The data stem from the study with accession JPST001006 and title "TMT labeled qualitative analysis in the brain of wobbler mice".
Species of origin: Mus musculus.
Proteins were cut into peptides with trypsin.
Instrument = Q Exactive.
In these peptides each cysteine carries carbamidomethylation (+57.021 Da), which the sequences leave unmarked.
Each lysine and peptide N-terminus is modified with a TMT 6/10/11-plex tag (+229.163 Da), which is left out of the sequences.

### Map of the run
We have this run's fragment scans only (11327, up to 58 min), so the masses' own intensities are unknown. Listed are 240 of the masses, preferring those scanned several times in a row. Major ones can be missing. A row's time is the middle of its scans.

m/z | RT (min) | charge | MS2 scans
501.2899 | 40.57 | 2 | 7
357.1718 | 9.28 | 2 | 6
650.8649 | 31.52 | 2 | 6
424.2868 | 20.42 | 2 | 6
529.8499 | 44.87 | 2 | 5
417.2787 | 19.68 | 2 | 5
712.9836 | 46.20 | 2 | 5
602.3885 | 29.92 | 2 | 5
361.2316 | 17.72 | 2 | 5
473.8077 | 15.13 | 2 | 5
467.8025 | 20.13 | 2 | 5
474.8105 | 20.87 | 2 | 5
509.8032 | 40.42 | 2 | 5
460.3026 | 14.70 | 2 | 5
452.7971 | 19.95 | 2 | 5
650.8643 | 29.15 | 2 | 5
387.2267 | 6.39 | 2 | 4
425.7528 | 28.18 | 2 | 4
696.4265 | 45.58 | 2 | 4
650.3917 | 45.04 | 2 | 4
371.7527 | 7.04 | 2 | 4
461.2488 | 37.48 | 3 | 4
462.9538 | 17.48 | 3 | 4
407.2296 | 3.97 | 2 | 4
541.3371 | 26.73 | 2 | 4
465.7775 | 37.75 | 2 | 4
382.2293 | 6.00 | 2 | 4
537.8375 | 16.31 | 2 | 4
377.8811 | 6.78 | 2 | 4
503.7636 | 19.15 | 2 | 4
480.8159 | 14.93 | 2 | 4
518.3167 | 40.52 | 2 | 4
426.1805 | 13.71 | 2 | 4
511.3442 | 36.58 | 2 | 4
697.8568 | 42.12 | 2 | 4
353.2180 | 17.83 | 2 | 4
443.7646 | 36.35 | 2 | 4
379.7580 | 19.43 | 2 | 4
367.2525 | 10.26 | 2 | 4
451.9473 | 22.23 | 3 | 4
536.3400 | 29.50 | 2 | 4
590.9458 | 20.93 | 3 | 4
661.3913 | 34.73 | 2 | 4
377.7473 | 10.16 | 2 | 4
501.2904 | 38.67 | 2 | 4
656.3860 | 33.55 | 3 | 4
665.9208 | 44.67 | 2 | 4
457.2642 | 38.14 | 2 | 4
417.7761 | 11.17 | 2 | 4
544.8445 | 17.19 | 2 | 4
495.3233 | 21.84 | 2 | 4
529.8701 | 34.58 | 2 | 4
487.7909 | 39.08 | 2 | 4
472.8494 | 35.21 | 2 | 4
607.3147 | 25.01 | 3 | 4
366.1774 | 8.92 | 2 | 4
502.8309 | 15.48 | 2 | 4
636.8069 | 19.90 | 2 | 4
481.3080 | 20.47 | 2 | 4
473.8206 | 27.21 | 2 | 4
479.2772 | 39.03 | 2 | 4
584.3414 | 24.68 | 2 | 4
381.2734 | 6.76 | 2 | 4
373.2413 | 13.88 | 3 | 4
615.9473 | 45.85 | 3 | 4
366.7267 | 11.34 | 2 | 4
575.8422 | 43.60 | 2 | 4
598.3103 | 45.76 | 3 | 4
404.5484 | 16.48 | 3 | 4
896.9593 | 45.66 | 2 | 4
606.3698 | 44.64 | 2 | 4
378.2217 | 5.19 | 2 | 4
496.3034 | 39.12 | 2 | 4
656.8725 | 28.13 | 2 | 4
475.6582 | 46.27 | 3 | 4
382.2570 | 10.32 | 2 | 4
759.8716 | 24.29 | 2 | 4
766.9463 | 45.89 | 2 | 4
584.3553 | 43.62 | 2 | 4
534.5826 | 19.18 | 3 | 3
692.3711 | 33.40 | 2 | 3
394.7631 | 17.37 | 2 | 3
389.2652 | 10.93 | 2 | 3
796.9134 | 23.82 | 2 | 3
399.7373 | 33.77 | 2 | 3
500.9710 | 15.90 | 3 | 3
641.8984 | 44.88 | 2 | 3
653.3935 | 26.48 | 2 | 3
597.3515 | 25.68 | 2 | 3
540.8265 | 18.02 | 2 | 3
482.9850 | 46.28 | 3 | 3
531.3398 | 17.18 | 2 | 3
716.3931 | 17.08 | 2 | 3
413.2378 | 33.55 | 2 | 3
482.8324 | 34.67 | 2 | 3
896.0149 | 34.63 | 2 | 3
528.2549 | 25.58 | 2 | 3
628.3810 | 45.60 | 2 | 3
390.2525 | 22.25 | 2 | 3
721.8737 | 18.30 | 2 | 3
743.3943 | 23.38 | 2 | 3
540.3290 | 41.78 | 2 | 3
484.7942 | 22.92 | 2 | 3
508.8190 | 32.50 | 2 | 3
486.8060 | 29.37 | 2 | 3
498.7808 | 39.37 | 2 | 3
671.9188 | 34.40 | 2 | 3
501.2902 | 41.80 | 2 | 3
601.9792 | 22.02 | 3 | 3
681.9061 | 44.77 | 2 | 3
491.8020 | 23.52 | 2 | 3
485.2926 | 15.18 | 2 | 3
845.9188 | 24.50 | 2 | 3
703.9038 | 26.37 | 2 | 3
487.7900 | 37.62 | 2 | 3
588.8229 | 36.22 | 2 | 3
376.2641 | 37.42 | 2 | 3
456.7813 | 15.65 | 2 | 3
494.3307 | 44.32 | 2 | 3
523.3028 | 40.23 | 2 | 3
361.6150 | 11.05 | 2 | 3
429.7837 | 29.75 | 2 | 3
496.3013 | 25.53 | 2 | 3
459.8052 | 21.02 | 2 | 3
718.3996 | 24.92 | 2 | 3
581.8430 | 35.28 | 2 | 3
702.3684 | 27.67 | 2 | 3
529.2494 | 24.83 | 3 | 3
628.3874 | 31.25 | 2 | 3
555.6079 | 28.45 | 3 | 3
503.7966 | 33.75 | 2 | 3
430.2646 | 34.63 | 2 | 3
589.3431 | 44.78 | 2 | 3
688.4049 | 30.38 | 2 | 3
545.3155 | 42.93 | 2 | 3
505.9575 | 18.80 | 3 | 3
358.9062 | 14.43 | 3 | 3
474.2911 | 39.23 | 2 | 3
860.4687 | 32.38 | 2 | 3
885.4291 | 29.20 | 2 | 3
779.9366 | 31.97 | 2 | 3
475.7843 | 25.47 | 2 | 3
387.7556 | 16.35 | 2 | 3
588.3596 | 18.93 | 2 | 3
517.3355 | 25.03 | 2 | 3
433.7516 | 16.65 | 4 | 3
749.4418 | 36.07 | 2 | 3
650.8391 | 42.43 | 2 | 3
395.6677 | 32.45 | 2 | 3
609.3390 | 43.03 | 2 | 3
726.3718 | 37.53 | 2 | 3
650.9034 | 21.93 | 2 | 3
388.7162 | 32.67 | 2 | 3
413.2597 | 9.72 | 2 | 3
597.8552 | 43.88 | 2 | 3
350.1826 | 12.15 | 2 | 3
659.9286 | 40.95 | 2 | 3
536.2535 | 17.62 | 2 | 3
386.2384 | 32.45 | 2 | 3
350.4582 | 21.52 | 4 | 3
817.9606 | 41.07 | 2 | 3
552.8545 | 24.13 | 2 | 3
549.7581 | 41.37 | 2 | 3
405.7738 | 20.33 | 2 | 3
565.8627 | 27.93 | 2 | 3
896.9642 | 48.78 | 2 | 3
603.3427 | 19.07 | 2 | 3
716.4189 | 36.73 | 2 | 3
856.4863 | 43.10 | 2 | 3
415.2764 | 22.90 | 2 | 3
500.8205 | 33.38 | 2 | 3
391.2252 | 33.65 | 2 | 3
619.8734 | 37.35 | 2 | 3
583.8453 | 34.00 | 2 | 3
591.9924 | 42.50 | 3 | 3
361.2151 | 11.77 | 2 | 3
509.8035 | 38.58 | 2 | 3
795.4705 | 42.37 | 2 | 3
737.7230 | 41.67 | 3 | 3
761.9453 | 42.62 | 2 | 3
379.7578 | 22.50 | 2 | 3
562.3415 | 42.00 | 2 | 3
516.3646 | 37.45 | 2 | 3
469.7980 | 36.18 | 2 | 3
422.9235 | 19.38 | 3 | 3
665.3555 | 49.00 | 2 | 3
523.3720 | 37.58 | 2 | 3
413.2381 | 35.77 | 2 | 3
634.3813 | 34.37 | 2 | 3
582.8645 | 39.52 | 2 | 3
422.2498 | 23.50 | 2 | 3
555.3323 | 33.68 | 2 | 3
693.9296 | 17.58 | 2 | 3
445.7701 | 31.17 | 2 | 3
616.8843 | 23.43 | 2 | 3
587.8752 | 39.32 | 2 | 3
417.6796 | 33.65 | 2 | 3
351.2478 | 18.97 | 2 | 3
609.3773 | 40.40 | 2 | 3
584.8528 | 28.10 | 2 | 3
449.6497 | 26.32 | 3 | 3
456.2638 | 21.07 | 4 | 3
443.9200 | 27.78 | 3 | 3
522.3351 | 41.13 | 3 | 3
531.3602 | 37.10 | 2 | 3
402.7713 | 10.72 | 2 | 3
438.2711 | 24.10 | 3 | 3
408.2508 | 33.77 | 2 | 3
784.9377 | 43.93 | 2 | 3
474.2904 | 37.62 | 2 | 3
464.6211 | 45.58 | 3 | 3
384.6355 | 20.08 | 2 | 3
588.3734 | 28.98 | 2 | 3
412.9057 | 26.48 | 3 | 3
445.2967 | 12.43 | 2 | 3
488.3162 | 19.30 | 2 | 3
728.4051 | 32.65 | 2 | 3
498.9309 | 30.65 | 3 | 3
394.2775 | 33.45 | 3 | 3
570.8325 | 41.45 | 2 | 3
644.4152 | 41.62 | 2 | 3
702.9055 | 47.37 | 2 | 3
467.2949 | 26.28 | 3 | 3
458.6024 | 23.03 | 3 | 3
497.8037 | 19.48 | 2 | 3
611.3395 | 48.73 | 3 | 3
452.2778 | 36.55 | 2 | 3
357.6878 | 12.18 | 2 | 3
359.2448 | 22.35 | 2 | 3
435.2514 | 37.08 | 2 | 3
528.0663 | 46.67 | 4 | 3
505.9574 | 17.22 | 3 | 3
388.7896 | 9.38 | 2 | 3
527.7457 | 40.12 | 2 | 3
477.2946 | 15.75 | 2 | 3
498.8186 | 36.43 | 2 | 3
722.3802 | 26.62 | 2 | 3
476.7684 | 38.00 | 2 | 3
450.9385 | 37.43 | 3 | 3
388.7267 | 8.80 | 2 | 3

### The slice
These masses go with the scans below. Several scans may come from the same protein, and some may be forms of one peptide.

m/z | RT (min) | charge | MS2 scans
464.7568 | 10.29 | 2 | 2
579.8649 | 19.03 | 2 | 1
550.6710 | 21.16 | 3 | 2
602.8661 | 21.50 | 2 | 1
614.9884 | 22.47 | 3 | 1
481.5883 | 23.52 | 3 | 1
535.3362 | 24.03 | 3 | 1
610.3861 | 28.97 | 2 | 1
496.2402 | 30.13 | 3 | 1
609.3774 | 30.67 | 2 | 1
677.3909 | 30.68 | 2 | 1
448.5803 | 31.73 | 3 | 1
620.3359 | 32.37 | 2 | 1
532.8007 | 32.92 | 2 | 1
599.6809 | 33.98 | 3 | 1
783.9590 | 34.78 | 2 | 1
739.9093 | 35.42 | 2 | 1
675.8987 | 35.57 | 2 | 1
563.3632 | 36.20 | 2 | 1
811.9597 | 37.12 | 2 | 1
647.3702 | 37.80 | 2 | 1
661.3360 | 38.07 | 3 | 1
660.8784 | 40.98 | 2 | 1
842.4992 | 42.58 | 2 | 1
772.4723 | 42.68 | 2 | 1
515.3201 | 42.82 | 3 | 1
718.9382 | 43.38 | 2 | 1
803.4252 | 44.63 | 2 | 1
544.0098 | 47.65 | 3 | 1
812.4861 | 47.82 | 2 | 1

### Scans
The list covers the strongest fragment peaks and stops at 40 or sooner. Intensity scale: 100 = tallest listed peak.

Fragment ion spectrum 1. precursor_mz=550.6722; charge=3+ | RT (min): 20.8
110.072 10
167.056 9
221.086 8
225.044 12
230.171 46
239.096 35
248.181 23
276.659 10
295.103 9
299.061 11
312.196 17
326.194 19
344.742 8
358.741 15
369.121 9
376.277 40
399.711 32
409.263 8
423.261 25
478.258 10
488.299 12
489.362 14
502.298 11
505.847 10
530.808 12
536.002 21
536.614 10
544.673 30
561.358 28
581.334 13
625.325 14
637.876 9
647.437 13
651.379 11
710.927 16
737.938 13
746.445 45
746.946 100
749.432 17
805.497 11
Possible identities:
1. KEEGTGTLK | 99%
From: Talin-2 (Tln2, Q71LX4)
Fragment annotation: y1 = 376.277 | y2 = 489.362 | y4 = 647.437 | y6 = 805.497 | b2²⁺ = 358.741 | b3²⁺ = 423.261 | b5²⁺ = 502.298 | b6²⁺ = 530.808 | b7²⁺ = 581.334 | b8²⁺ = 637.876 | parent-H2O³⁺ = 544.673 | cleaved tag = 230.171

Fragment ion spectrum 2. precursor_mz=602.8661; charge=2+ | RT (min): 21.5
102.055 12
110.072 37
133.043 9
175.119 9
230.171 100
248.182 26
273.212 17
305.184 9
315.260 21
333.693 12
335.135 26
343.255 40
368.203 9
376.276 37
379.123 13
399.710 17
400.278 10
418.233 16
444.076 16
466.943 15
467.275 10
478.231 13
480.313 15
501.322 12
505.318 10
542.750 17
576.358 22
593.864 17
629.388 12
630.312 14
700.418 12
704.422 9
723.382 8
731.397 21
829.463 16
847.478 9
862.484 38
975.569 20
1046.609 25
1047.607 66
Possible identities:
1. LGTQAEK | 99%
From: Liprin-alpha-2 (Ppfia2, Q8BSS9)
Fragment annotation: y1 = 376.276 | y2 = 505.318 | y3 = 576.358 | y4 = 704.422 | y6 = 862.484 | b1 = 343.255 | b2 = 400.278 | b3 = 501.322 | b4 = 629.388 | b5 = 700.418 | b6 = 829.463 | a1 = 315.260 | parent-H2O²⁺ = 593.864 | imm E = 102.055 | cleaved tag = 230.171

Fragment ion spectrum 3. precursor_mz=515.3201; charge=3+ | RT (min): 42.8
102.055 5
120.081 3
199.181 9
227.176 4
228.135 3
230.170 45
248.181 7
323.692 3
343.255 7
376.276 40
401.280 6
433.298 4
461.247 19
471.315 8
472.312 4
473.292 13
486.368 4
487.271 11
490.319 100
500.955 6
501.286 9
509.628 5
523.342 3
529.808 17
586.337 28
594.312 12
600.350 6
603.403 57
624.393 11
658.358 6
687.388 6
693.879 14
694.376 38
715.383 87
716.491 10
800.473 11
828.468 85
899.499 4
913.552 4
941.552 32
Possible identities:
1. LQDELLLNK | 99%
From: Liprin-alpha-3 (Ppfia3, P60469)
Fragment annotation: y1 = 376.276 | y2 = 490.319 | y3 = 603.403 | y4 = 716.491 | b1 = 343.255 | b2 = 471.315 | b3 = 586.337 | b4 = 715.383 | b5 = 828.468 | b6 = 941.552 | y2-H2O = 472.312 | y2-NH3 = 473.292 | a4 = 687.388 | a5 = 800.473 | a6 = 913.552 | int(LL-CO) = 199.181 | int(LL) = 227.176 | int(LN) = 228.135 | imm E = 102.055 | cleaved tag = 230.170

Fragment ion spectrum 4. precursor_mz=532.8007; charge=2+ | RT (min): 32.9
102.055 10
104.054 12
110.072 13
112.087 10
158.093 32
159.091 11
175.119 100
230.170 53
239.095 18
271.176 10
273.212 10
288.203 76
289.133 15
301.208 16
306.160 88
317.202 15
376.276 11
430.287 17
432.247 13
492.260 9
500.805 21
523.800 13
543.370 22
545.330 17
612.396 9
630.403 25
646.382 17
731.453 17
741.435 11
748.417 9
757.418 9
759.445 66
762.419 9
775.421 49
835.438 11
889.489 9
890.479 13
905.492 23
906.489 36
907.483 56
Possible identities:
1. SLLSEMR | 98%
From: Solute carrier family 35 member G2 (Slc35g2, D3YVE8)
Fragment annotation: y1 = 175.119 | y2 = 306.160 | b1 = 317.202 | b2 = 430.287 | b3 = 543.370 | b4 = 630.403 | b5 = 759.445 | b6 = 890.479 | y1-NH3 = 158.093 | y2-NH3 = 289.133 | b4-H2O = 612.396 | b5-H2O = 741.435 | a5 = 731.453 | parent-H2O²⁺ = 523.800 | imm E = 102.055 | imm M = 104.054 | imm R-NH3 = 112.087 | cleaved tag = 230.170
Probably co-isolated: AMLTELR/2 at m/z 531.81, with y2 = 288.203 | b2 = 432.247 | b3 = 545.330 | b4 = 646.382 | y6 = 762.419 | b5 = 775.421

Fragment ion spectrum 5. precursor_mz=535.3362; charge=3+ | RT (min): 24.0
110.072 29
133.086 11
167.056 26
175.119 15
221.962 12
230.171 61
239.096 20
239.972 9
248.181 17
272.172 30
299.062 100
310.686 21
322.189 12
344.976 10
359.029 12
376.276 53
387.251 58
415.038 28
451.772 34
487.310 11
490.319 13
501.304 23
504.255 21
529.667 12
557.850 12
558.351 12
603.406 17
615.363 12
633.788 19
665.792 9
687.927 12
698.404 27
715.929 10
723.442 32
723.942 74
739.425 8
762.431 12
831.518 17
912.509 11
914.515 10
Possible identities:
1. AKDEVINK | 99%
From: G-protein coupled receptor-associated sorting protein 1 (Gprasp1, Q5U4C1)
Fragment annotation: y1 = 376.276 | y2 = 490.319 | y3 = 603.406 | y5 = 831.518 | b3²⁺ = 387.251 | b4²⁺ = 451.772 | b5²⁺ = 501.304 | b6²⁺ = 557.850 | parent-NH3³⁺ = 529.667 | cleaved tag = 230.171 | b6²⁺+i = 558.351

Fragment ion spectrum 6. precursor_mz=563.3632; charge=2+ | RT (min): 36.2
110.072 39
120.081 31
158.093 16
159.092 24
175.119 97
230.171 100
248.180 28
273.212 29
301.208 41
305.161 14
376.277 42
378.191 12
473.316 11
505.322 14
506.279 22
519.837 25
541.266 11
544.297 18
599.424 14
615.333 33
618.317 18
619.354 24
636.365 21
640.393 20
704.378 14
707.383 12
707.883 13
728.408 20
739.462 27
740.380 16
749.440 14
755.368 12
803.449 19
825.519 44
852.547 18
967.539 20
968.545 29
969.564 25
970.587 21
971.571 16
Possible identities:
1. APELVLVR | 99%
From: 1-phosphatidylinositol 4,5-bisphosphate phosphodiesterase delta-3 (Plcd3, Q8K2J0)
Fragment annotation: y1 = 175.119 | y5 = 599.424 | y7 = 825.519 | b1 = 301.208 | b4 = 640.393 | b5 = 739.462 | b6 = 852.547 | y1-NH3 = 158.093 | a1 = 273.212 | cleaved tag = 230.171

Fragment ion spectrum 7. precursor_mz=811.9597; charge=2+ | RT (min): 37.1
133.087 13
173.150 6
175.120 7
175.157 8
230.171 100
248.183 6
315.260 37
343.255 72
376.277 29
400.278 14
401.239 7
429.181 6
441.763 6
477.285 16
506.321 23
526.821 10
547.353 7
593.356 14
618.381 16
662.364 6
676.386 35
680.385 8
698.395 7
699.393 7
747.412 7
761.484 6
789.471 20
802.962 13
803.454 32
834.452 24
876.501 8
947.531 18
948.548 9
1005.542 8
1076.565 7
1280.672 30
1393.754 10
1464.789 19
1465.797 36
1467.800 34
Possible identities:
1. IGFEISENQK | 99%
From: Rho guanine nucleotide exchange factor 9 (Arhgef9, Q3UTH8)
Fragment annotation: y1 = 376.277 | y3 = 618.381 | y4 = 747.412 | y5 = 834.452 | y6 = 947.531 | y7 = 1076.565 | y9 = 1280.672 | b1 = 343.255 | b2 = 400.278 | b3 = 547.353 | b4 = 676.386 | b5 = 789.471 | b6 = 876.501 | b7 = 1005.542 | a1 = 315.260 | parent-H2O²⁺ = 802.962 | parent-NH3²⁺ = 803.454 | cleaved tag = 230.171

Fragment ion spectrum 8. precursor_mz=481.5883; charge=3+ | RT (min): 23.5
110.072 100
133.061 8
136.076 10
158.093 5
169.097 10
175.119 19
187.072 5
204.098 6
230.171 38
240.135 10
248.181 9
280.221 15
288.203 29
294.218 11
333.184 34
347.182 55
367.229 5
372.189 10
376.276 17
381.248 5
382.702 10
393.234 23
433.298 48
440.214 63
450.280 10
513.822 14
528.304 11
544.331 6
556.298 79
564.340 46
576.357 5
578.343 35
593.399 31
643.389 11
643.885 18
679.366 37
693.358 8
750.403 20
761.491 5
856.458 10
Possible identities:
1. YYHADMGK | 99%
From: VPS10 domain-containing receptor SorCS2 (Sorcs2, Q9EPR5)
Fragment annotation: y1 = 376.276 | y2 = 433.298 | y3 = 564.340 | y4 = 679.366 | y5 = 750.403 | b1 = 393.234 | b2 = 556.298 | b3 = 693.358 | b3²⁺ = 347.182 | b4²⁺ = 382.702 | b5²⁺ = 440.214 | a2 = 528.304 | int(AD) = 187.072 | imm H = 110.072 | imm Y = 136.076 | cleaved tag = 230.171

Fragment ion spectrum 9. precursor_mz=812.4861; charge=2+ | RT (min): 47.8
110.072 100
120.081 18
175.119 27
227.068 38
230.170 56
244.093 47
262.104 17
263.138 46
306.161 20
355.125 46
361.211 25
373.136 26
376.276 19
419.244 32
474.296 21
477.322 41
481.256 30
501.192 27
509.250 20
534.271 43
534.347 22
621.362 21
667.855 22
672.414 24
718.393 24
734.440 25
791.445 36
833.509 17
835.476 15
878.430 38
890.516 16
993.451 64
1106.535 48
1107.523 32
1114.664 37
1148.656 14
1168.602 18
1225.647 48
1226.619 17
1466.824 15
Possible identities:
1. MLFLVAQDTK | 90%
From: Immunity-related GTPase family M protein 1 (Irgm1, Q60766)
Fragment annotation: y1 = 376.276 | y2 = 477.322 | y5 = 791.445 | y6 = 890.516 | b1 = 361.211 | b2 = 474.296 | b3 = 621.362 | b4 = 734.440 | b5 = 833.509 | imm F = 120.081 | cleaved tag = 230.170

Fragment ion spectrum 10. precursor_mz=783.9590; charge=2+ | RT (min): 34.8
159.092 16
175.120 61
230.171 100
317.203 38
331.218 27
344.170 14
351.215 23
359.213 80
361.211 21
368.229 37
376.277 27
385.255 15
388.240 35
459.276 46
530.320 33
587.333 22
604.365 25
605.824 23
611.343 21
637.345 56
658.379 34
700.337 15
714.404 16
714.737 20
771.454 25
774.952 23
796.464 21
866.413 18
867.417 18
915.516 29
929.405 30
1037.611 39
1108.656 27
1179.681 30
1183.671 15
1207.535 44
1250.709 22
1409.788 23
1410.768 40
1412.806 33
Possible identities:
1. SAAAGALGSPGLPLR | 99%
From: Liprin-alpha-3 (Ppfia3, P60469)
Fragment annotation: y1 = 175.120 | y3 = 385.255 | y8 = 796.464 | y11 = 1037.611 | y12 = 1108.656 | y13 = 1179.681 | y14 = 1250.709 | b1 = 317.203 | b2 = 388.240 | b3 = 459.276 | b4 = 530.320 | b5 = 587.333 | b6 = 658.379 | b7 = 771.454 | b9 = 915.516 | y3-NH3 = 368.229 | parent-H2O²⁺ = 774.952 | cleaved tag = 230.171

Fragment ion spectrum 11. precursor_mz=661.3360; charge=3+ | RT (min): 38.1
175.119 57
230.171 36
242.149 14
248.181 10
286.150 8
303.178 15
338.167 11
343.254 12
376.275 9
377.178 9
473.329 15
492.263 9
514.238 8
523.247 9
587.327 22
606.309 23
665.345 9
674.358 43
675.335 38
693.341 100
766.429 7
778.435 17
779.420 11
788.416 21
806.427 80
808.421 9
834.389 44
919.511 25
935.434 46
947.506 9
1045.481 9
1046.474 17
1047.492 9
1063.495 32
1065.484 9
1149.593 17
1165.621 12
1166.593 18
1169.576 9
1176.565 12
Possible identities:
1. DFNSIIQTCSGNIQR | 99%
From: Syntaxin-12 (Stx12, Q9ER00)
Fragment annotation: y1 = 175.119 | y2 = 303.178 | y5 = 587.327 | y6 = 674.358 | y7 = 834.389 | y8 = 935.434 | y9 = 1063.495 | b2 = 492.263 | b3 = 606.309 | b4 = 693.341 | b5 = 806.427 | b6 = 919.511 | y2-NH3 = 286.150 | y9-H2O = 1045.481 | y9-NH3 = 1046.474 | y9-H2O²⁺ = 523.247 | b4-H2O = 675.335 | b5-H2O = 788.416 | a4 = 665.345 | a5 = 778.435 | int(IQ) = 242.149 | cleaved tag = 230.171

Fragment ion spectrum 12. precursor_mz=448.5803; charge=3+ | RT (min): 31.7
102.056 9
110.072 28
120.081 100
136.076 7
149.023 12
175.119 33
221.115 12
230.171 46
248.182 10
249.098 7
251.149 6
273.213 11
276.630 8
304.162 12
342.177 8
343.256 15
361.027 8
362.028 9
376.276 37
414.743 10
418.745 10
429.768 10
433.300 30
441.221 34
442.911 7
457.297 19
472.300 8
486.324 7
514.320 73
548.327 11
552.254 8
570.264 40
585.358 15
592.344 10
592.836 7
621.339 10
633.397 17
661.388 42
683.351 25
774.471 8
Possible identities:
1. LNGFLEHER | 99%
From: Cytospin-B (Specc1, Q5SXY1)
Fragment annotation: y1 = 175.119 | y2 = 304.162 | y3 = 441.221 | y3²⁺ = 221.115 | y4 = 570.264 | y5 = 683.351 | y5²⁺ = 342.177 | b1 = 343.256 | b2 = 457.297 | b3 = 514.320 | b4 = 661.388 | b5 = 774.471 | y4-H2O = 552.254 | y4-H2O²⁺ = 276.630 | a3 = 486.324 | a4 = 633.397 | parent-NH3³⁺ = 442.911 | imm E = 102.056 | imm H = 110.072 | imm F = 120.081 | cleaved tag = 230.171

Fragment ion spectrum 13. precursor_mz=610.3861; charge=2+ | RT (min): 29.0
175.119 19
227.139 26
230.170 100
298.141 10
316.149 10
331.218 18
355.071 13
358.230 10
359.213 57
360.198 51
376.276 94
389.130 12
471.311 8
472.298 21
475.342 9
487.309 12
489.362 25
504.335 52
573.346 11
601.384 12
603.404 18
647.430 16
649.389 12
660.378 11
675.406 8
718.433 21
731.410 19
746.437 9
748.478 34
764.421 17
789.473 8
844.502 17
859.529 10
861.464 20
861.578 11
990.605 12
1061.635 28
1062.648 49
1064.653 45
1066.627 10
Possible identities:
1. EITSAIK | 99%
From: Methylmalonyl-CoA mutase, mitochondrial (Mmut, P16332)
Fragment annotation: y1 = 376.276 | y2 = 489.362 | y4 = 647.430 | y5 = 748.478 | b1 = 359.213 | b2 = 472.298 | b3 = 573.346 | b4 = 660.378 | b5 = 731.410 | b6 = 844.502 | a1 = 331.218 | parent-H2O²⁺ = 601.384 | cleaved tag = 230.170

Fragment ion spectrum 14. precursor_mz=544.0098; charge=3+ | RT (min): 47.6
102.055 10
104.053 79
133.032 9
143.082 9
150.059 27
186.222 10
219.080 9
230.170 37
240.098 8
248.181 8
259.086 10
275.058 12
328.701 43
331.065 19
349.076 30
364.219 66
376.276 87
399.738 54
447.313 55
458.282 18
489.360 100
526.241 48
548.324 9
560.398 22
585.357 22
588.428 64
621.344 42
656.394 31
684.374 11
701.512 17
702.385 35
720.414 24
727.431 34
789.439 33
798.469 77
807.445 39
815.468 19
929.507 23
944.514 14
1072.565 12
Possible identities:
1. AVANAAAMLVLK | 99%
From: Talin-2 (Tln2, Q71LX4)
Fragment annotation: y1 = 376.276 | y2 = 489.360 | y3 = 588.428 | y4 = 701.512 | b4 = 585.357 | b5 = 656.394 | b6 = 727.431 | b7 = 798.469 | b8 = 929.507 | int(AA) = 143.082 | imm M = 104.053 | cleaved tag = 230.170

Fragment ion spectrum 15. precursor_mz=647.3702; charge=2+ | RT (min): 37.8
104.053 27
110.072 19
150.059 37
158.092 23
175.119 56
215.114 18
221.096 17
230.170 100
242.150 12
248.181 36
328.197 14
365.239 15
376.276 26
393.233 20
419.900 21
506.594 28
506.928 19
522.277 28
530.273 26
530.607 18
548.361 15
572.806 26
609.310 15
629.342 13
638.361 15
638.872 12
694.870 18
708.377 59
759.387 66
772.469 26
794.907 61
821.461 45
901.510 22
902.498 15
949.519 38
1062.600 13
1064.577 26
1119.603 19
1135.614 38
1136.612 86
Possible identities:
1. YESVLQLGR | 99%
From: Arfaptin-2 (Arfip2, Q8K221)
Fragment annotation: y1 = 175.119 | y7 = 772.469 | y8 = 901.510 | b1 = 393.233 | b2 = 522.277 | b3 = 609.310 | b4 = 708.377 | b5 = 821.461 | b6 = 949.519 | b7 = 1062.600 | y1-NH3 = 158.092 | y2-NH3 = 215.114 | y3-NH3 = 328.197 | a1 = 365.239 | parent-H2O²⁺ = 638.361 | cleaved tag = 230.170

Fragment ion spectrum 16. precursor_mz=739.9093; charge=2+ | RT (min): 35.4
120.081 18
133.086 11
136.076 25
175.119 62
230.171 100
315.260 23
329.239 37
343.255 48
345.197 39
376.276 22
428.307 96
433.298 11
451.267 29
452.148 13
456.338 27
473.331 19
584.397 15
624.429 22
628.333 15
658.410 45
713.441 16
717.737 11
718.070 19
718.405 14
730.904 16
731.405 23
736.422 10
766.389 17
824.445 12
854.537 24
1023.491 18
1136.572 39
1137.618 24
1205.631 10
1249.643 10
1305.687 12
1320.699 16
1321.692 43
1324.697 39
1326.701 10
Possible identities:
1. LLQESGNSFVR | 99%
From: 1-phosphatidylinositol 4,5-bisphosphate phosphodiesterase delta-1 (Plcd1, Q8R3B1)
Fragment annotation: y1 = 175.119 | y7 = 766.389 | y9 = 1023.491 | y10 = 1136.572 | b1 = 343.255 | b2 = 456.338 | b3 = 584.397 | b4 = 713.441 | b9 = 1205.631 | a1 = 315.260 | parent-H2O²⁺ = 730.904 | parent-NH3²⁺ = 731.405 | imm F = 120.081 | cleaved tag = 230.171

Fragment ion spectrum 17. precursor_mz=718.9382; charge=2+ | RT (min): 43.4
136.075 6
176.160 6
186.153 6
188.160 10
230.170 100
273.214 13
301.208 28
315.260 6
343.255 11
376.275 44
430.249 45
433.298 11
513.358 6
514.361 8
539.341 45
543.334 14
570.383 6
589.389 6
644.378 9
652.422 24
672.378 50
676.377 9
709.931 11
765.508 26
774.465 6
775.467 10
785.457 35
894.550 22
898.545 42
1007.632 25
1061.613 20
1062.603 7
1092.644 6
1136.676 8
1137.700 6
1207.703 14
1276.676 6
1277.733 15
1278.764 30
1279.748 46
Possible identities:
1. AEIELLYK | 99%
From: Adhesion G protein-coupled receptor L1 (Adgrl1, Q80TR1)
Fragment annotation: y1 = 376.275 | y2 = 539.341 | y3 = 652.422 | y4 = 765.508 | y5 = 894.550 | y6 = 1007.632 | y7 = 1136.676 | b1 = 301.208 | b2 = 430.249 | b3 = 543.334 | b4 = 672.378 | b5 = 785.457 | b6 = 898.545 | b7 = 1061.613 | a1 = 273.214 | a4 = 644.378 | parent-H2O²⁺ = 709.931 | imm Y = 136.075 | cleaved tag = 230.170

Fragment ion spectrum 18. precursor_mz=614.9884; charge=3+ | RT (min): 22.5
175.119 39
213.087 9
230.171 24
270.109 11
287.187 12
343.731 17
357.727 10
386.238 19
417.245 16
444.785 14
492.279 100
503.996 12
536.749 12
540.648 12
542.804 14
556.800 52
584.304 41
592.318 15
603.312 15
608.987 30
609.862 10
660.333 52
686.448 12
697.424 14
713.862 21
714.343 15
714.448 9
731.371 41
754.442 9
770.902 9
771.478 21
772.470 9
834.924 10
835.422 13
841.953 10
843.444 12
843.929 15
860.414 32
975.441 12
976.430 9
Possible identities:
1. RGSALGPDEAGGELER | 99%
From: Liprin-alpha-3 (Ppfia3, P60469)
Fragment annotation: y1 = 175.119 | y3 = 417.245 | y5 = 603.312 | y6 = 660.333 | y7 = 731.371 | y8 = 860.414 | y9 = 975.441 | y10²⁺ = 536.749 | b5 = 714.448 | b5²⁺ = 357.727 | b6²⁺ = 386.238 | b8²⁺ = 492.279 | b9²⁺ = 556.800 | b10²⁺ = 592.318 | b13²⁺ = 713.862 | b15²⁺ = 834.924 | y7-NH3 = 714.343 | b5-NH3 = 697.424 | b6-NH3 = 754.442 | a5 = 686.448 | parent-H2O³⁺ = 608.987 | int(PD) = 213.087 | int(GPD) = 270.109 | cleaved tag = 230.171 | b15²⁺+i = 835.422

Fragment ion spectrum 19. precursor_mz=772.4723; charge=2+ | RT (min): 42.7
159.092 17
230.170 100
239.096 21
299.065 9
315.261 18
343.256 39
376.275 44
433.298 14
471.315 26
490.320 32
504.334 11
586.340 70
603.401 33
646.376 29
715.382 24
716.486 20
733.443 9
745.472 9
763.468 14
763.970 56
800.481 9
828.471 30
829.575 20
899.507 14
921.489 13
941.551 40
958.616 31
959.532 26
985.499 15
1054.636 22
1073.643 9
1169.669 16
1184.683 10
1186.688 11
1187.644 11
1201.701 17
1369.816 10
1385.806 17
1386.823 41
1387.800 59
Same neutral mass as scan 3, at another charge and at about the same time. Shared peaks include scan 3's b3, b4, b5, b6, y1, y2, y3 and y4.
Possible identities:
1. LQDELLLNK | 99%
From: Liprin-alpha-3 (Ppfia3, P60469)
Fragment annotation: y1 = 376.275 | y2 = 490.320 | y3 = 603.401 | y4 = 716.486 | y5 = 829.575 | y6 = 958.616 | y7 = 1073.643 | y8 = 1201.701 | b1 = 343.256 | b2 = 471.315 | b3 = 586.340 | b4 = 715.382 | b5 = 828.471 | b6 = 941.551 | b7 = 1054.636 | y8-NH3 = 1184.683 | a1 = 315.261 | parent-H2O²⁺ = 763.468 | parent-NH3²⁺ = 763.970 | cleaved tag = 230.170

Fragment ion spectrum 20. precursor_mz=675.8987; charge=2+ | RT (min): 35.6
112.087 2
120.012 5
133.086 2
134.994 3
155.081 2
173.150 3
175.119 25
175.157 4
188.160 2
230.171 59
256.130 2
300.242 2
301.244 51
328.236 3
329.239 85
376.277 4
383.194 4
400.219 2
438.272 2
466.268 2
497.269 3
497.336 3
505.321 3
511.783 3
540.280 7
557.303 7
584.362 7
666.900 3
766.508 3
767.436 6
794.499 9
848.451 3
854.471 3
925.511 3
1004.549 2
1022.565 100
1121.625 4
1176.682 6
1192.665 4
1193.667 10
Possible identities:
1. VPASPLPGLDR | 99%
From: Serine/threonine-protein kinase MARK2 (Mark2, Q05512)
Fragment annotation: y1 = 175.119 | y5 = 557.303 | y7 = 767.436 | y8 = 854.471 | y9 = 925.511 | y10 = 1022.565 | y10²⁺ = 511.783 | b1 = 329.239 | b4 = 584.362 | b6 = 794.499 | b10 = 1176.682 | y5-NH3 = 540.280 | y10-H2O = 1004.549 | a1 = 301.244 | a6 = 766.508 | parent-H2O²⁺ = 666.900 | int(PG) = 155.081 | int(PAS) = 256.130 | int(PGLD) = 383.194 | int(PASPL) = 466.268 | imm R-NH3 = 112.087 | cleaved tag = 230.171

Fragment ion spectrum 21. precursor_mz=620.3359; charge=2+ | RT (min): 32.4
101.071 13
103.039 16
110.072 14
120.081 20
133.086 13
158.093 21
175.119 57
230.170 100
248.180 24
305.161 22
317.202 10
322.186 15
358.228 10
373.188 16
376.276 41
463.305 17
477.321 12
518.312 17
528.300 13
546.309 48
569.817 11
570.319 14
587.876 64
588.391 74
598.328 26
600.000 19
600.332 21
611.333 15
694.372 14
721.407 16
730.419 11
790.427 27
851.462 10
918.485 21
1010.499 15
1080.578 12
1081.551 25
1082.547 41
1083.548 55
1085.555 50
Possible identities:
1. GASTPFQFR | 99%
From: Tax1-binding protein 1 homolog (Tax1bp1, Q3UKC1)
Fragment annotation: y1 = 175.119 | y2 = 322.186 | b2 = 358.228 | b4 = 546.309 | b6 = 790.427 | b7 = 918.485 | y1-NH3 = 158.093 | y2-NH3 = 305.161 | b4-H2O = 528.300 | a4 = 518.312 | parent-H2O²⁺ = 611.333 | int(PFQ) = 373.188 | imm Q = 101.071 | imm F = 120.081 | cleaved tag = 230.170

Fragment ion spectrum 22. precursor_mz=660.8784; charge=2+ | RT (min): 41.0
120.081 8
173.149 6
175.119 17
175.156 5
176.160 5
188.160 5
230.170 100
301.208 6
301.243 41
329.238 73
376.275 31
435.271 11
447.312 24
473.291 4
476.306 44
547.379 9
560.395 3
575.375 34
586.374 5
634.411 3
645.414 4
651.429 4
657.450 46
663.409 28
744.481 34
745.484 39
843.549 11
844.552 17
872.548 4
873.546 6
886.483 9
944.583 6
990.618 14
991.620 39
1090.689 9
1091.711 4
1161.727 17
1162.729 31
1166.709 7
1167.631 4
Possible identities:
1. ATALANDFLR | 90%
From: Palmitoyl thioesterase CPT1C (Cpt1c, Q8BGD5)
Fragment annotation: y1 = 175.119 | y3 = 435.271 | b1 = 301.208 | b3 = 473.291 | b4 = 586.374 | b7 = 886.483 | imm F = 120.081 | cleaved tag = 230.170
Probably co-isolated: VFVSPLAK/2 at m/z 659.93, with y1 = 376.275 | y2 = 447.312 | b2 = 476.306 | y3 = 560.395 | b3 = 575.375 | y4 = 657.450 | y5 = 744.481 | y6 = 843.549 | b6 = 872.548 | y7 = 990.618

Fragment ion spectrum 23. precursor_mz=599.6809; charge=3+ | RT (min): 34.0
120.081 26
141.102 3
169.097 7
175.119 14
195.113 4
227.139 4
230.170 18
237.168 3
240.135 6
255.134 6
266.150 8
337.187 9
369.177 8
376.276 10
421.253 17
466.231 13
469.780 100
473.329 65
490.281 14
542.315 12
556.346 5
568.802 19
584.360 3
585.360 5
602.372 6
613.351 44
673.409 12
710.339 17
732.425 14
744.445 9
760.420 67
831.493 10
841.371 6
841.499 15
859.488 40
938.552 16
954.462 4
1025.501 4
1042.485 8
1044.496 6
Possible identities:
1. GPSAAFVPPAAEPK | 99%
From: Proto-oncogene tyrosine-protein kinase Src (Src, P05480)
Fragment annotation: y1 = 376.276 | y2 = 473.329 | y2²⁺ = 237.168 | y3 = 602.372 | y4 = 673.409 | y5 = 744.445 | y6 = 841.499 | y6²⁺ = 421.253 | y7 = 938.552 | y7²⁺ = 469.780 | b4 = 542.315 | b5 = 613.351 | b6 = 760.420 | b7 = 859.488 | y3-H2O = 584.360 | a5 = 585.360 | a6 = 732.425 | a7 = 831.493 | int(PA-CO) = 141.102 | int(PA) = 169.097 | int(PP) = 195.113 | int(PAA) = 240.135 | int(PPA) = 266.150 | int(PPAA) = 337.187 | int(PAAE) = 369.177 | int(PPAAE) = 466.231 | imm F = 120.081 | cleaved tag = 230.170
Probably co-isolated: YMADMIAR/2 at m/z 600.31, with y1 = 175.119 | y4 = 490.281 | b4 = 710.339 | b6 = 954.462 | b7 = 1025.501

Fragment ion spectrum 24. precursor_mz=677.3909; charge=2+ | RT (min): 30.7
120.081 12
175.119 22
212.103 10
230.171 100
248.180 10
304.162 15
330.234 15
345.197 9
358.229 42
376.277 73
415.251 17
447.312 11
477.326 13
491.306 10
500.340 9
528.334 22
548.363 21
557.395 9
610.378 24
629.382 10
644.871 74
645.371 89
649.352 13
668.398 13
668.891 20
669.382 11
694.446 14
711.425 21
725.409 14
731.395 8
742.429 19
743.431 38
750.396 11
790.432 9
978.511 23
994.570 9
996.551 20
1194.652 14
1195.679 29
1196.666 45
Possible identities:
1. QGSFTIDK | 99%
From: Centrosomal protein of 170 kDa (Cep170, Q6A065)
Fragment annotation: y1 = 376.277 | y2 = 491.306 | y7 = 996.551 | b1 = 358.229 | b2 = 415.251 | b4 = 649.352 | b5 = 750.396 | b7 = 978.511 | a1 = 330.234 | imm F = 120.081 | cleaved tag = 230.171

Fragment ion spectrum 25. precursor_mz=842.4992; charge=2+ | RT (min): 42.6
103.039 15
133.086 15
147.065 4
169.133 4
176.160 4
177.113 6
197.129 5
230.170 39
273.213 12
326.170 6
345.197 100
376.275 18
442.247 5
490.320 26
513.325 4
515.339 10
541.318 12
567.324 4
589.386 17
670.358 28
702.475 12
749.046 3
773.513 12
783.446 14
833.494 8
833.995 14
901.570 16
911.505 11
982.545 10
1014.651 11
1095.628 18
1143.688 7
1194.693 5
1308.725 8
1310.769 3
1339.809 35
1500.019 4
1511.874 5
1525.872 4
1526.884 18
Possible identities:
1. DPVEIQALVNK | 99%
From: LYR motif-containing protein 4 (Lyrm4, Q8K215)
Fragment annotation: y1 = 376.275 | y2 = 490.320 | y3 = 589.386 | y4 = 702.475 | y5 = 773.513 | y6 = 901.570 | y7 = 1014.651 | y8 = 1143.688 | y10 = 1339.809 | b1 = 345.197 | b2 = 442.247 | b3 = 541.318 | b4 = 670.358 | b5 = 783.446 | b6 = 911.505 | b7 = 982.545 | b8 = 1095.628 | b9 = 1194.693 | b10 = 1308.725 | a3 = 513.325 | parent-H2O²⁺ = 833.494 | parent-NH3²⁺ = 833.995 | int(PV-CO) = 169.133 | int(PV) = 197.129 | int(PVE) = 326.170 | cleaved tag = 230.170

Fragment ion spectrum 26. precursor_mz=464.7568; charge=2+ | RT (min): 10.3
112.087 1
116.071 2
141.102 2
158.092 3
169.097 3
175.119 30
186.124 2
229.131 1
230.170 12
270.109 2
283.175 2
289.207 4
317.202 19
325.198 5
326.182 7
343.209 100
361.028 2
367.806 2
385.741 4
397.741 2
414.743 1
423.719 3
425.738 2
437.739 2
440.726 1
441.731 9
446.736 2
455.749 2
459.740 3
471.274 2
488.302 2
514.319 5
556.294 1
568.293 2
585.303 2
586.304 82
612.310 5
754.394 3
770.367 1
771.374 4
Possible identities:
1. SPGDPAR | 95%
From: Tubulin polymerization-promoting protein (Tppp, Q7TQD2)
Fragment annotation: y1 = 175.119 | y3 = 343.209 | y6 = 612.310 | b1 = 317.202 | b3 = 471.274 | b4 = 586.304 | b6 = 754.394 | y1-NH3 = 158.092 | y2-NH3 = 229.131 | y3-H2O = 325.198 | y3-NH3 = 326.182 | b4-H2O = 568.293 | a1 = 289.207 | parent-H2O²⁺ = 455.749 | int(PA-CO) = 141.102 | int(PA) = 169.097 | int(PGD) = 270.109 | imm R-NH3 = 112.087 | cleaved tag = 230.170

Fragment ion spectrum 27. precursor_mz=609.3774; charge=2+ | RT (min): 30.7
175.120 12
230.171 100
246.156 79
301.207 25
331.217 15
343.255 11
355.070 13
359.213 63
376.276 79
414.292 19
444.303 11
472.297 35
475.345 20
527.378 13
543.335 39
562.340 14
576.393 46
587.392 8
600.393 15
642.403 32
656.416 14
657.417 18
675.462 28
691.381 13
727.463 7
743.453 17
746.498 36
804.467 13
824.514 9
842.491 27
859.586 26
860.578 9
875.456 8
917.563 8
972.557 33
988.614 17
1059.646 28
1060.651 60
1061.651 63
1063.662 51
Possible identities:
1. ALLEADK | 99%
From: Cytospin-B (Specc1, Q5SXY1)
Fragment annotation: y1 = 376.276 | y3 = 562.340 | y4 = 691.381 | y5 = 804.467 | y6 = 917.563 | b1 = 301.207 | b2 = 414.292 | b3 = 527.378 | b4 = 656.416 | b5 = 727.463 | b6 = 842.491 | cleaved tag = 230.171
Probably co-isolated: EIAVTVK/2 at m/z 609.40, with b2 = 472.297 | y2 = 475.345 | b3 = 543.335 | y3 = 576.393 | b4 = 642.403 | y4 = 675.462 | b5 = 743.453 | y5 = 746.498 | y6 = 859.586

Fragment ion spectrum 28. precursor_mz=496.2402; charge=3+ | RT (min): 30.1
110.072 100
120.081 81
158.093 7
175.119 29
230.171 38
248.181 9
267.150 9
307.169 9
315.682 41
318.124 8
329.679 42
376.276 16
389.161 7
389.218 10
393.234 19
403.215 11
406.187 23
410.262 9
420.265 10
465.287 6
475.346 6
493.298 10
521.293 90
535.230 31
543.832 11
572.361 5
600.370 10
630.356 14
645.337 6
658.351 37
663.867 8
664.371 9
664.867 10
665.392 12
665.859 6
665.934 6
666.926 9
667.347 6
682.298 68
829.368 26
Possible identities:
1. YQHFFEACR | 99%
From: Rho guanine nucleotide exchange factor 9 (Arhgef9, Q3UTH8)
Fragment annotation: y1 = 175.119 | y3 = 406.187 | y4 = 535.230 | y5 = 682.298 | y6 = 829.368 | b1 = 393.234 | b2 = 521.293 | b3 = 658.351 | b3²⁺ = 329.679 | b4²⁺ = 403.215 | y1-NH3 = 158.093 | y2-NH3 = 318.124 | y3-NH3 = 389.161 | a2 = 493.298 | a3 = 630.356 | imm H = 110.072 | imm F = 120.081 | cleaved tag = 230.171

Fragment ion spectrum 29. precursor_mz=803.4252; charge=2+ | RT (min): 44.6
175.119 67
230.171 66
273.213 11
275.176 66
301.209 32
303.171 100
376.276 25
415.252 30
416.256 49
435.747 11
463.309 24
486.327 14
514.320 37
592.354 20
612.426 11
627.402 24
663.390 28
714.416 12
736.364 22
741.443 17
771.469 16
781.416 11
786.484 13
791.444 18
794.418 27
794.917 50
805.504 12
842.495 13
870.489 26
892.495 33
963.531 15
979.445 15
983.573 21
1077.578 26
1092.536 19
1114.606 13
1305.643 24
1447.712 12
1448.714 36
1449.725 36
Possible identities:
1. ANVINEIMSTER | 99%
From: Rho guanine nucleotide exchange factor 9 (Arhgef9, Q3UTH8)
Fragment annotation: y1 = 175.119 | y6 = 736.364 | y8 = 979.445 | y9 = 1092.536 | y11 = 1305.643 | b1 = 301.209 | b2 = 415.252 | b3 = 514.320 | b4 = 627.402 | b5 = 741.443 | b6 = 870.489 | b7 = 983.573 | b8 = 1114.606 | a1 = 273.213 | a3 = 486.327 | a6 = 842.495 | parent-H2O²⁺ = 794.418 | parent-NH3²⁺ = 794.917 | cleaved tag = 230.171

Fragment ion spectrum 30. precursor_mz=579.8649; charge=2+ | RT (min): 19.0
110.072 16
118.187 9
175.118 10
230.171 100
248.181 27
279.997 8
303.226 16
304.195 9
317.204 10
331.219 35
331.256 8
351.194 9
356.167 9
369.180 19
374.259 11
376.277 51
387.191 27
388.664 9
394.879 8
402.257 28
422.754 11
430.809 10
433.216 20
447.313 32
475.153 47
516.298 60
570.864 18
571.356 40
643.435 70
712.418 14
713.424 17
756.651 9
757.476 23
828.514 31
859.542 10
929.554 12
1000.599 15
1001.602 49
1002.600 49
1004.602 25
Possible identities:
1. TANPVAK | 98%
From: Talin-2 (Tln2, Q71LX4)
Fragment annotation: y1 = 376.277 | y2 = 447.313 | y4 = 643.435 | y5 = 757.476 | y6 = 828.514 | b1 = 331.219 | b2 = 402.257 | b3 = 516.298 | b5 = 712.418 | a1 = 303.226 | a2 = 374.259 | parent-H2O²⁺ = 570.864 | parent-NH3²⁺ = 571.356 | cleaved tag = 230.171

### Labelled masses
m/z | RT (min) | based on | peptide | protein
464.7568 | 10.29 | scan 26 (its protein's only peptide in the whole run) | SPGDPAR | Tppp (rests on one peptide)
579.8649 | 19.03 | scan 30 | TANPVAK | Tln2
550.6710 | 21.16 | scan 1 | KEEGTGTLK | Tln2
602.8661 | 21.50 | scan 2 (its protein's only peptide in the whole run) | LGTQAEK | Ppfia2 (rests on one peptide)
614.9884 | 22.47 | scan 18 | RGSALGPDEAGGELER | Ppfia3
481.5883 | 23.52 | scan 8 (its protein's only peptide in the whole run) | YYHADMGK | Sorcs2 (rests on one peptide)
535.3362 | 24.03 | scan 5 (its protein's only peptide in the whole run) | AKDEVINK | Gprasp1 (rests on one peptide)
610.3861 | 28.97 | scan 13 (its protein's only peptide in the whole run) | EITSAIK | Mmut (rests on one peptide)
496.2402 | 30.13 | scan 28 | YQHFFEACR | Arhgef9
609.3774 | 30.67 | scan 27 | ALLEADK | Specc1
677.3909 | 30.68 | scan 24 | QGSFTIDK | Cep170
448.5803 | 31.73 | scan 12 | LNGFLEHER | Specc1
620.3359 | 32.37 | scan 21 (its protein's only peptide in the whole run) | GASTPFQFR | Tax1bp1 (rests on one peptide)
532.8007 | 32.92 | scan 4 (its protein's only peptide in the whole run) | SLLSEMR | Slc35g2 (rests on one peptide)
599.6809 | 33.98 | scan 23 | GPSAAFVPPAAEPK | Src
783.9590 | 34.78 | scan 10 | SAAAGALGSPGLPLR | Ppfia3
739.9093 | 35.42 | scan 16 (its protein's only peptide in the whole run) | LLQESGNSFVR | Plcd1 (rests on one peptide)
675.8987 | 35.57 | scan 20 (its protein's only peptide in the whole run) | VPASPLPGLDR | Mark2 (rests on one peptide)
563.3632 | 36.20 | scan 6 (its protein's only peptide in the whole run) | APELVLVR | Plcd3 (rests on one peptide)
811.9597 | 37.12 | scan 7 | IGFEISENQK | Arhgef9
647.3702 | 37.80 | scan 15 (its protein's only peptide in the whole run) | YESVLQLGR | Arfip2 (rests on one peptide)
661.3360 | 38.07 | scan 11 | DFNSIIQTCSGNIQR | Stx12
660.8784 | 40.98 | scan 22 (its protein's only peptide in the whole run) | ATALANDFLR | Cpt1c (rests on one peptide)
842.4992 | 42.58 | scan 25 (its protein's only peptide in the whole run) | DPVEIQALVNK | Lyrm4 (rests on one peptide)
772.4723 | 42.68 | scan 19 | LQDELLLNK | Ppfia3
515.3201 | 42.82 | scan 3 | LQDELLLNK | Ppfia3
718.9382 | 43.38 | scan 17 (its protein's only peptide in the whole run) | AEIELLYK | Adgrl1 (rests on one peptide)
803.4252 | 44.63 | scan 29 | ANVINEIMSTER | Arhgef9
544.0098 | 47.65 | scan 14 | AVANAAAMLVLK | Tln2
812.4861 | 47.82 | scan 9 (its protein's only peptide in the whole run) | MLFLVAQDTK | Irgm1 (rests on one peptide)

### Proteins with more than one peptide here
- Scans 1, 14 and 30: 3 peptides of Talin-2 (Tln2, Q71LX4). These scans cover residues 140-148, 678-689 and 1519-1525 of its 2375 residues.
- Scans 3, 10, 18 and 19: 3 peptides of Liprin-alpha-3 (Ppfia3, P60469). These scans cover residues 15-30, 472-480 and 1156-1170 of its 1194 residues.
- Scans 7, 28 and 29: 3 peptides of Rho guanine nucleotide exchange factor 9 (Arhgef9, Q3UTH8). These scans cover residues 105-116, 217-225 and 433-442 of its 516 residues.
- Scans 12 and 27: 2 peptides of Cytospin-B (Specc1, Q5SXY1). These scans cover residues 518-526 and 555-561 of its 1067 residues.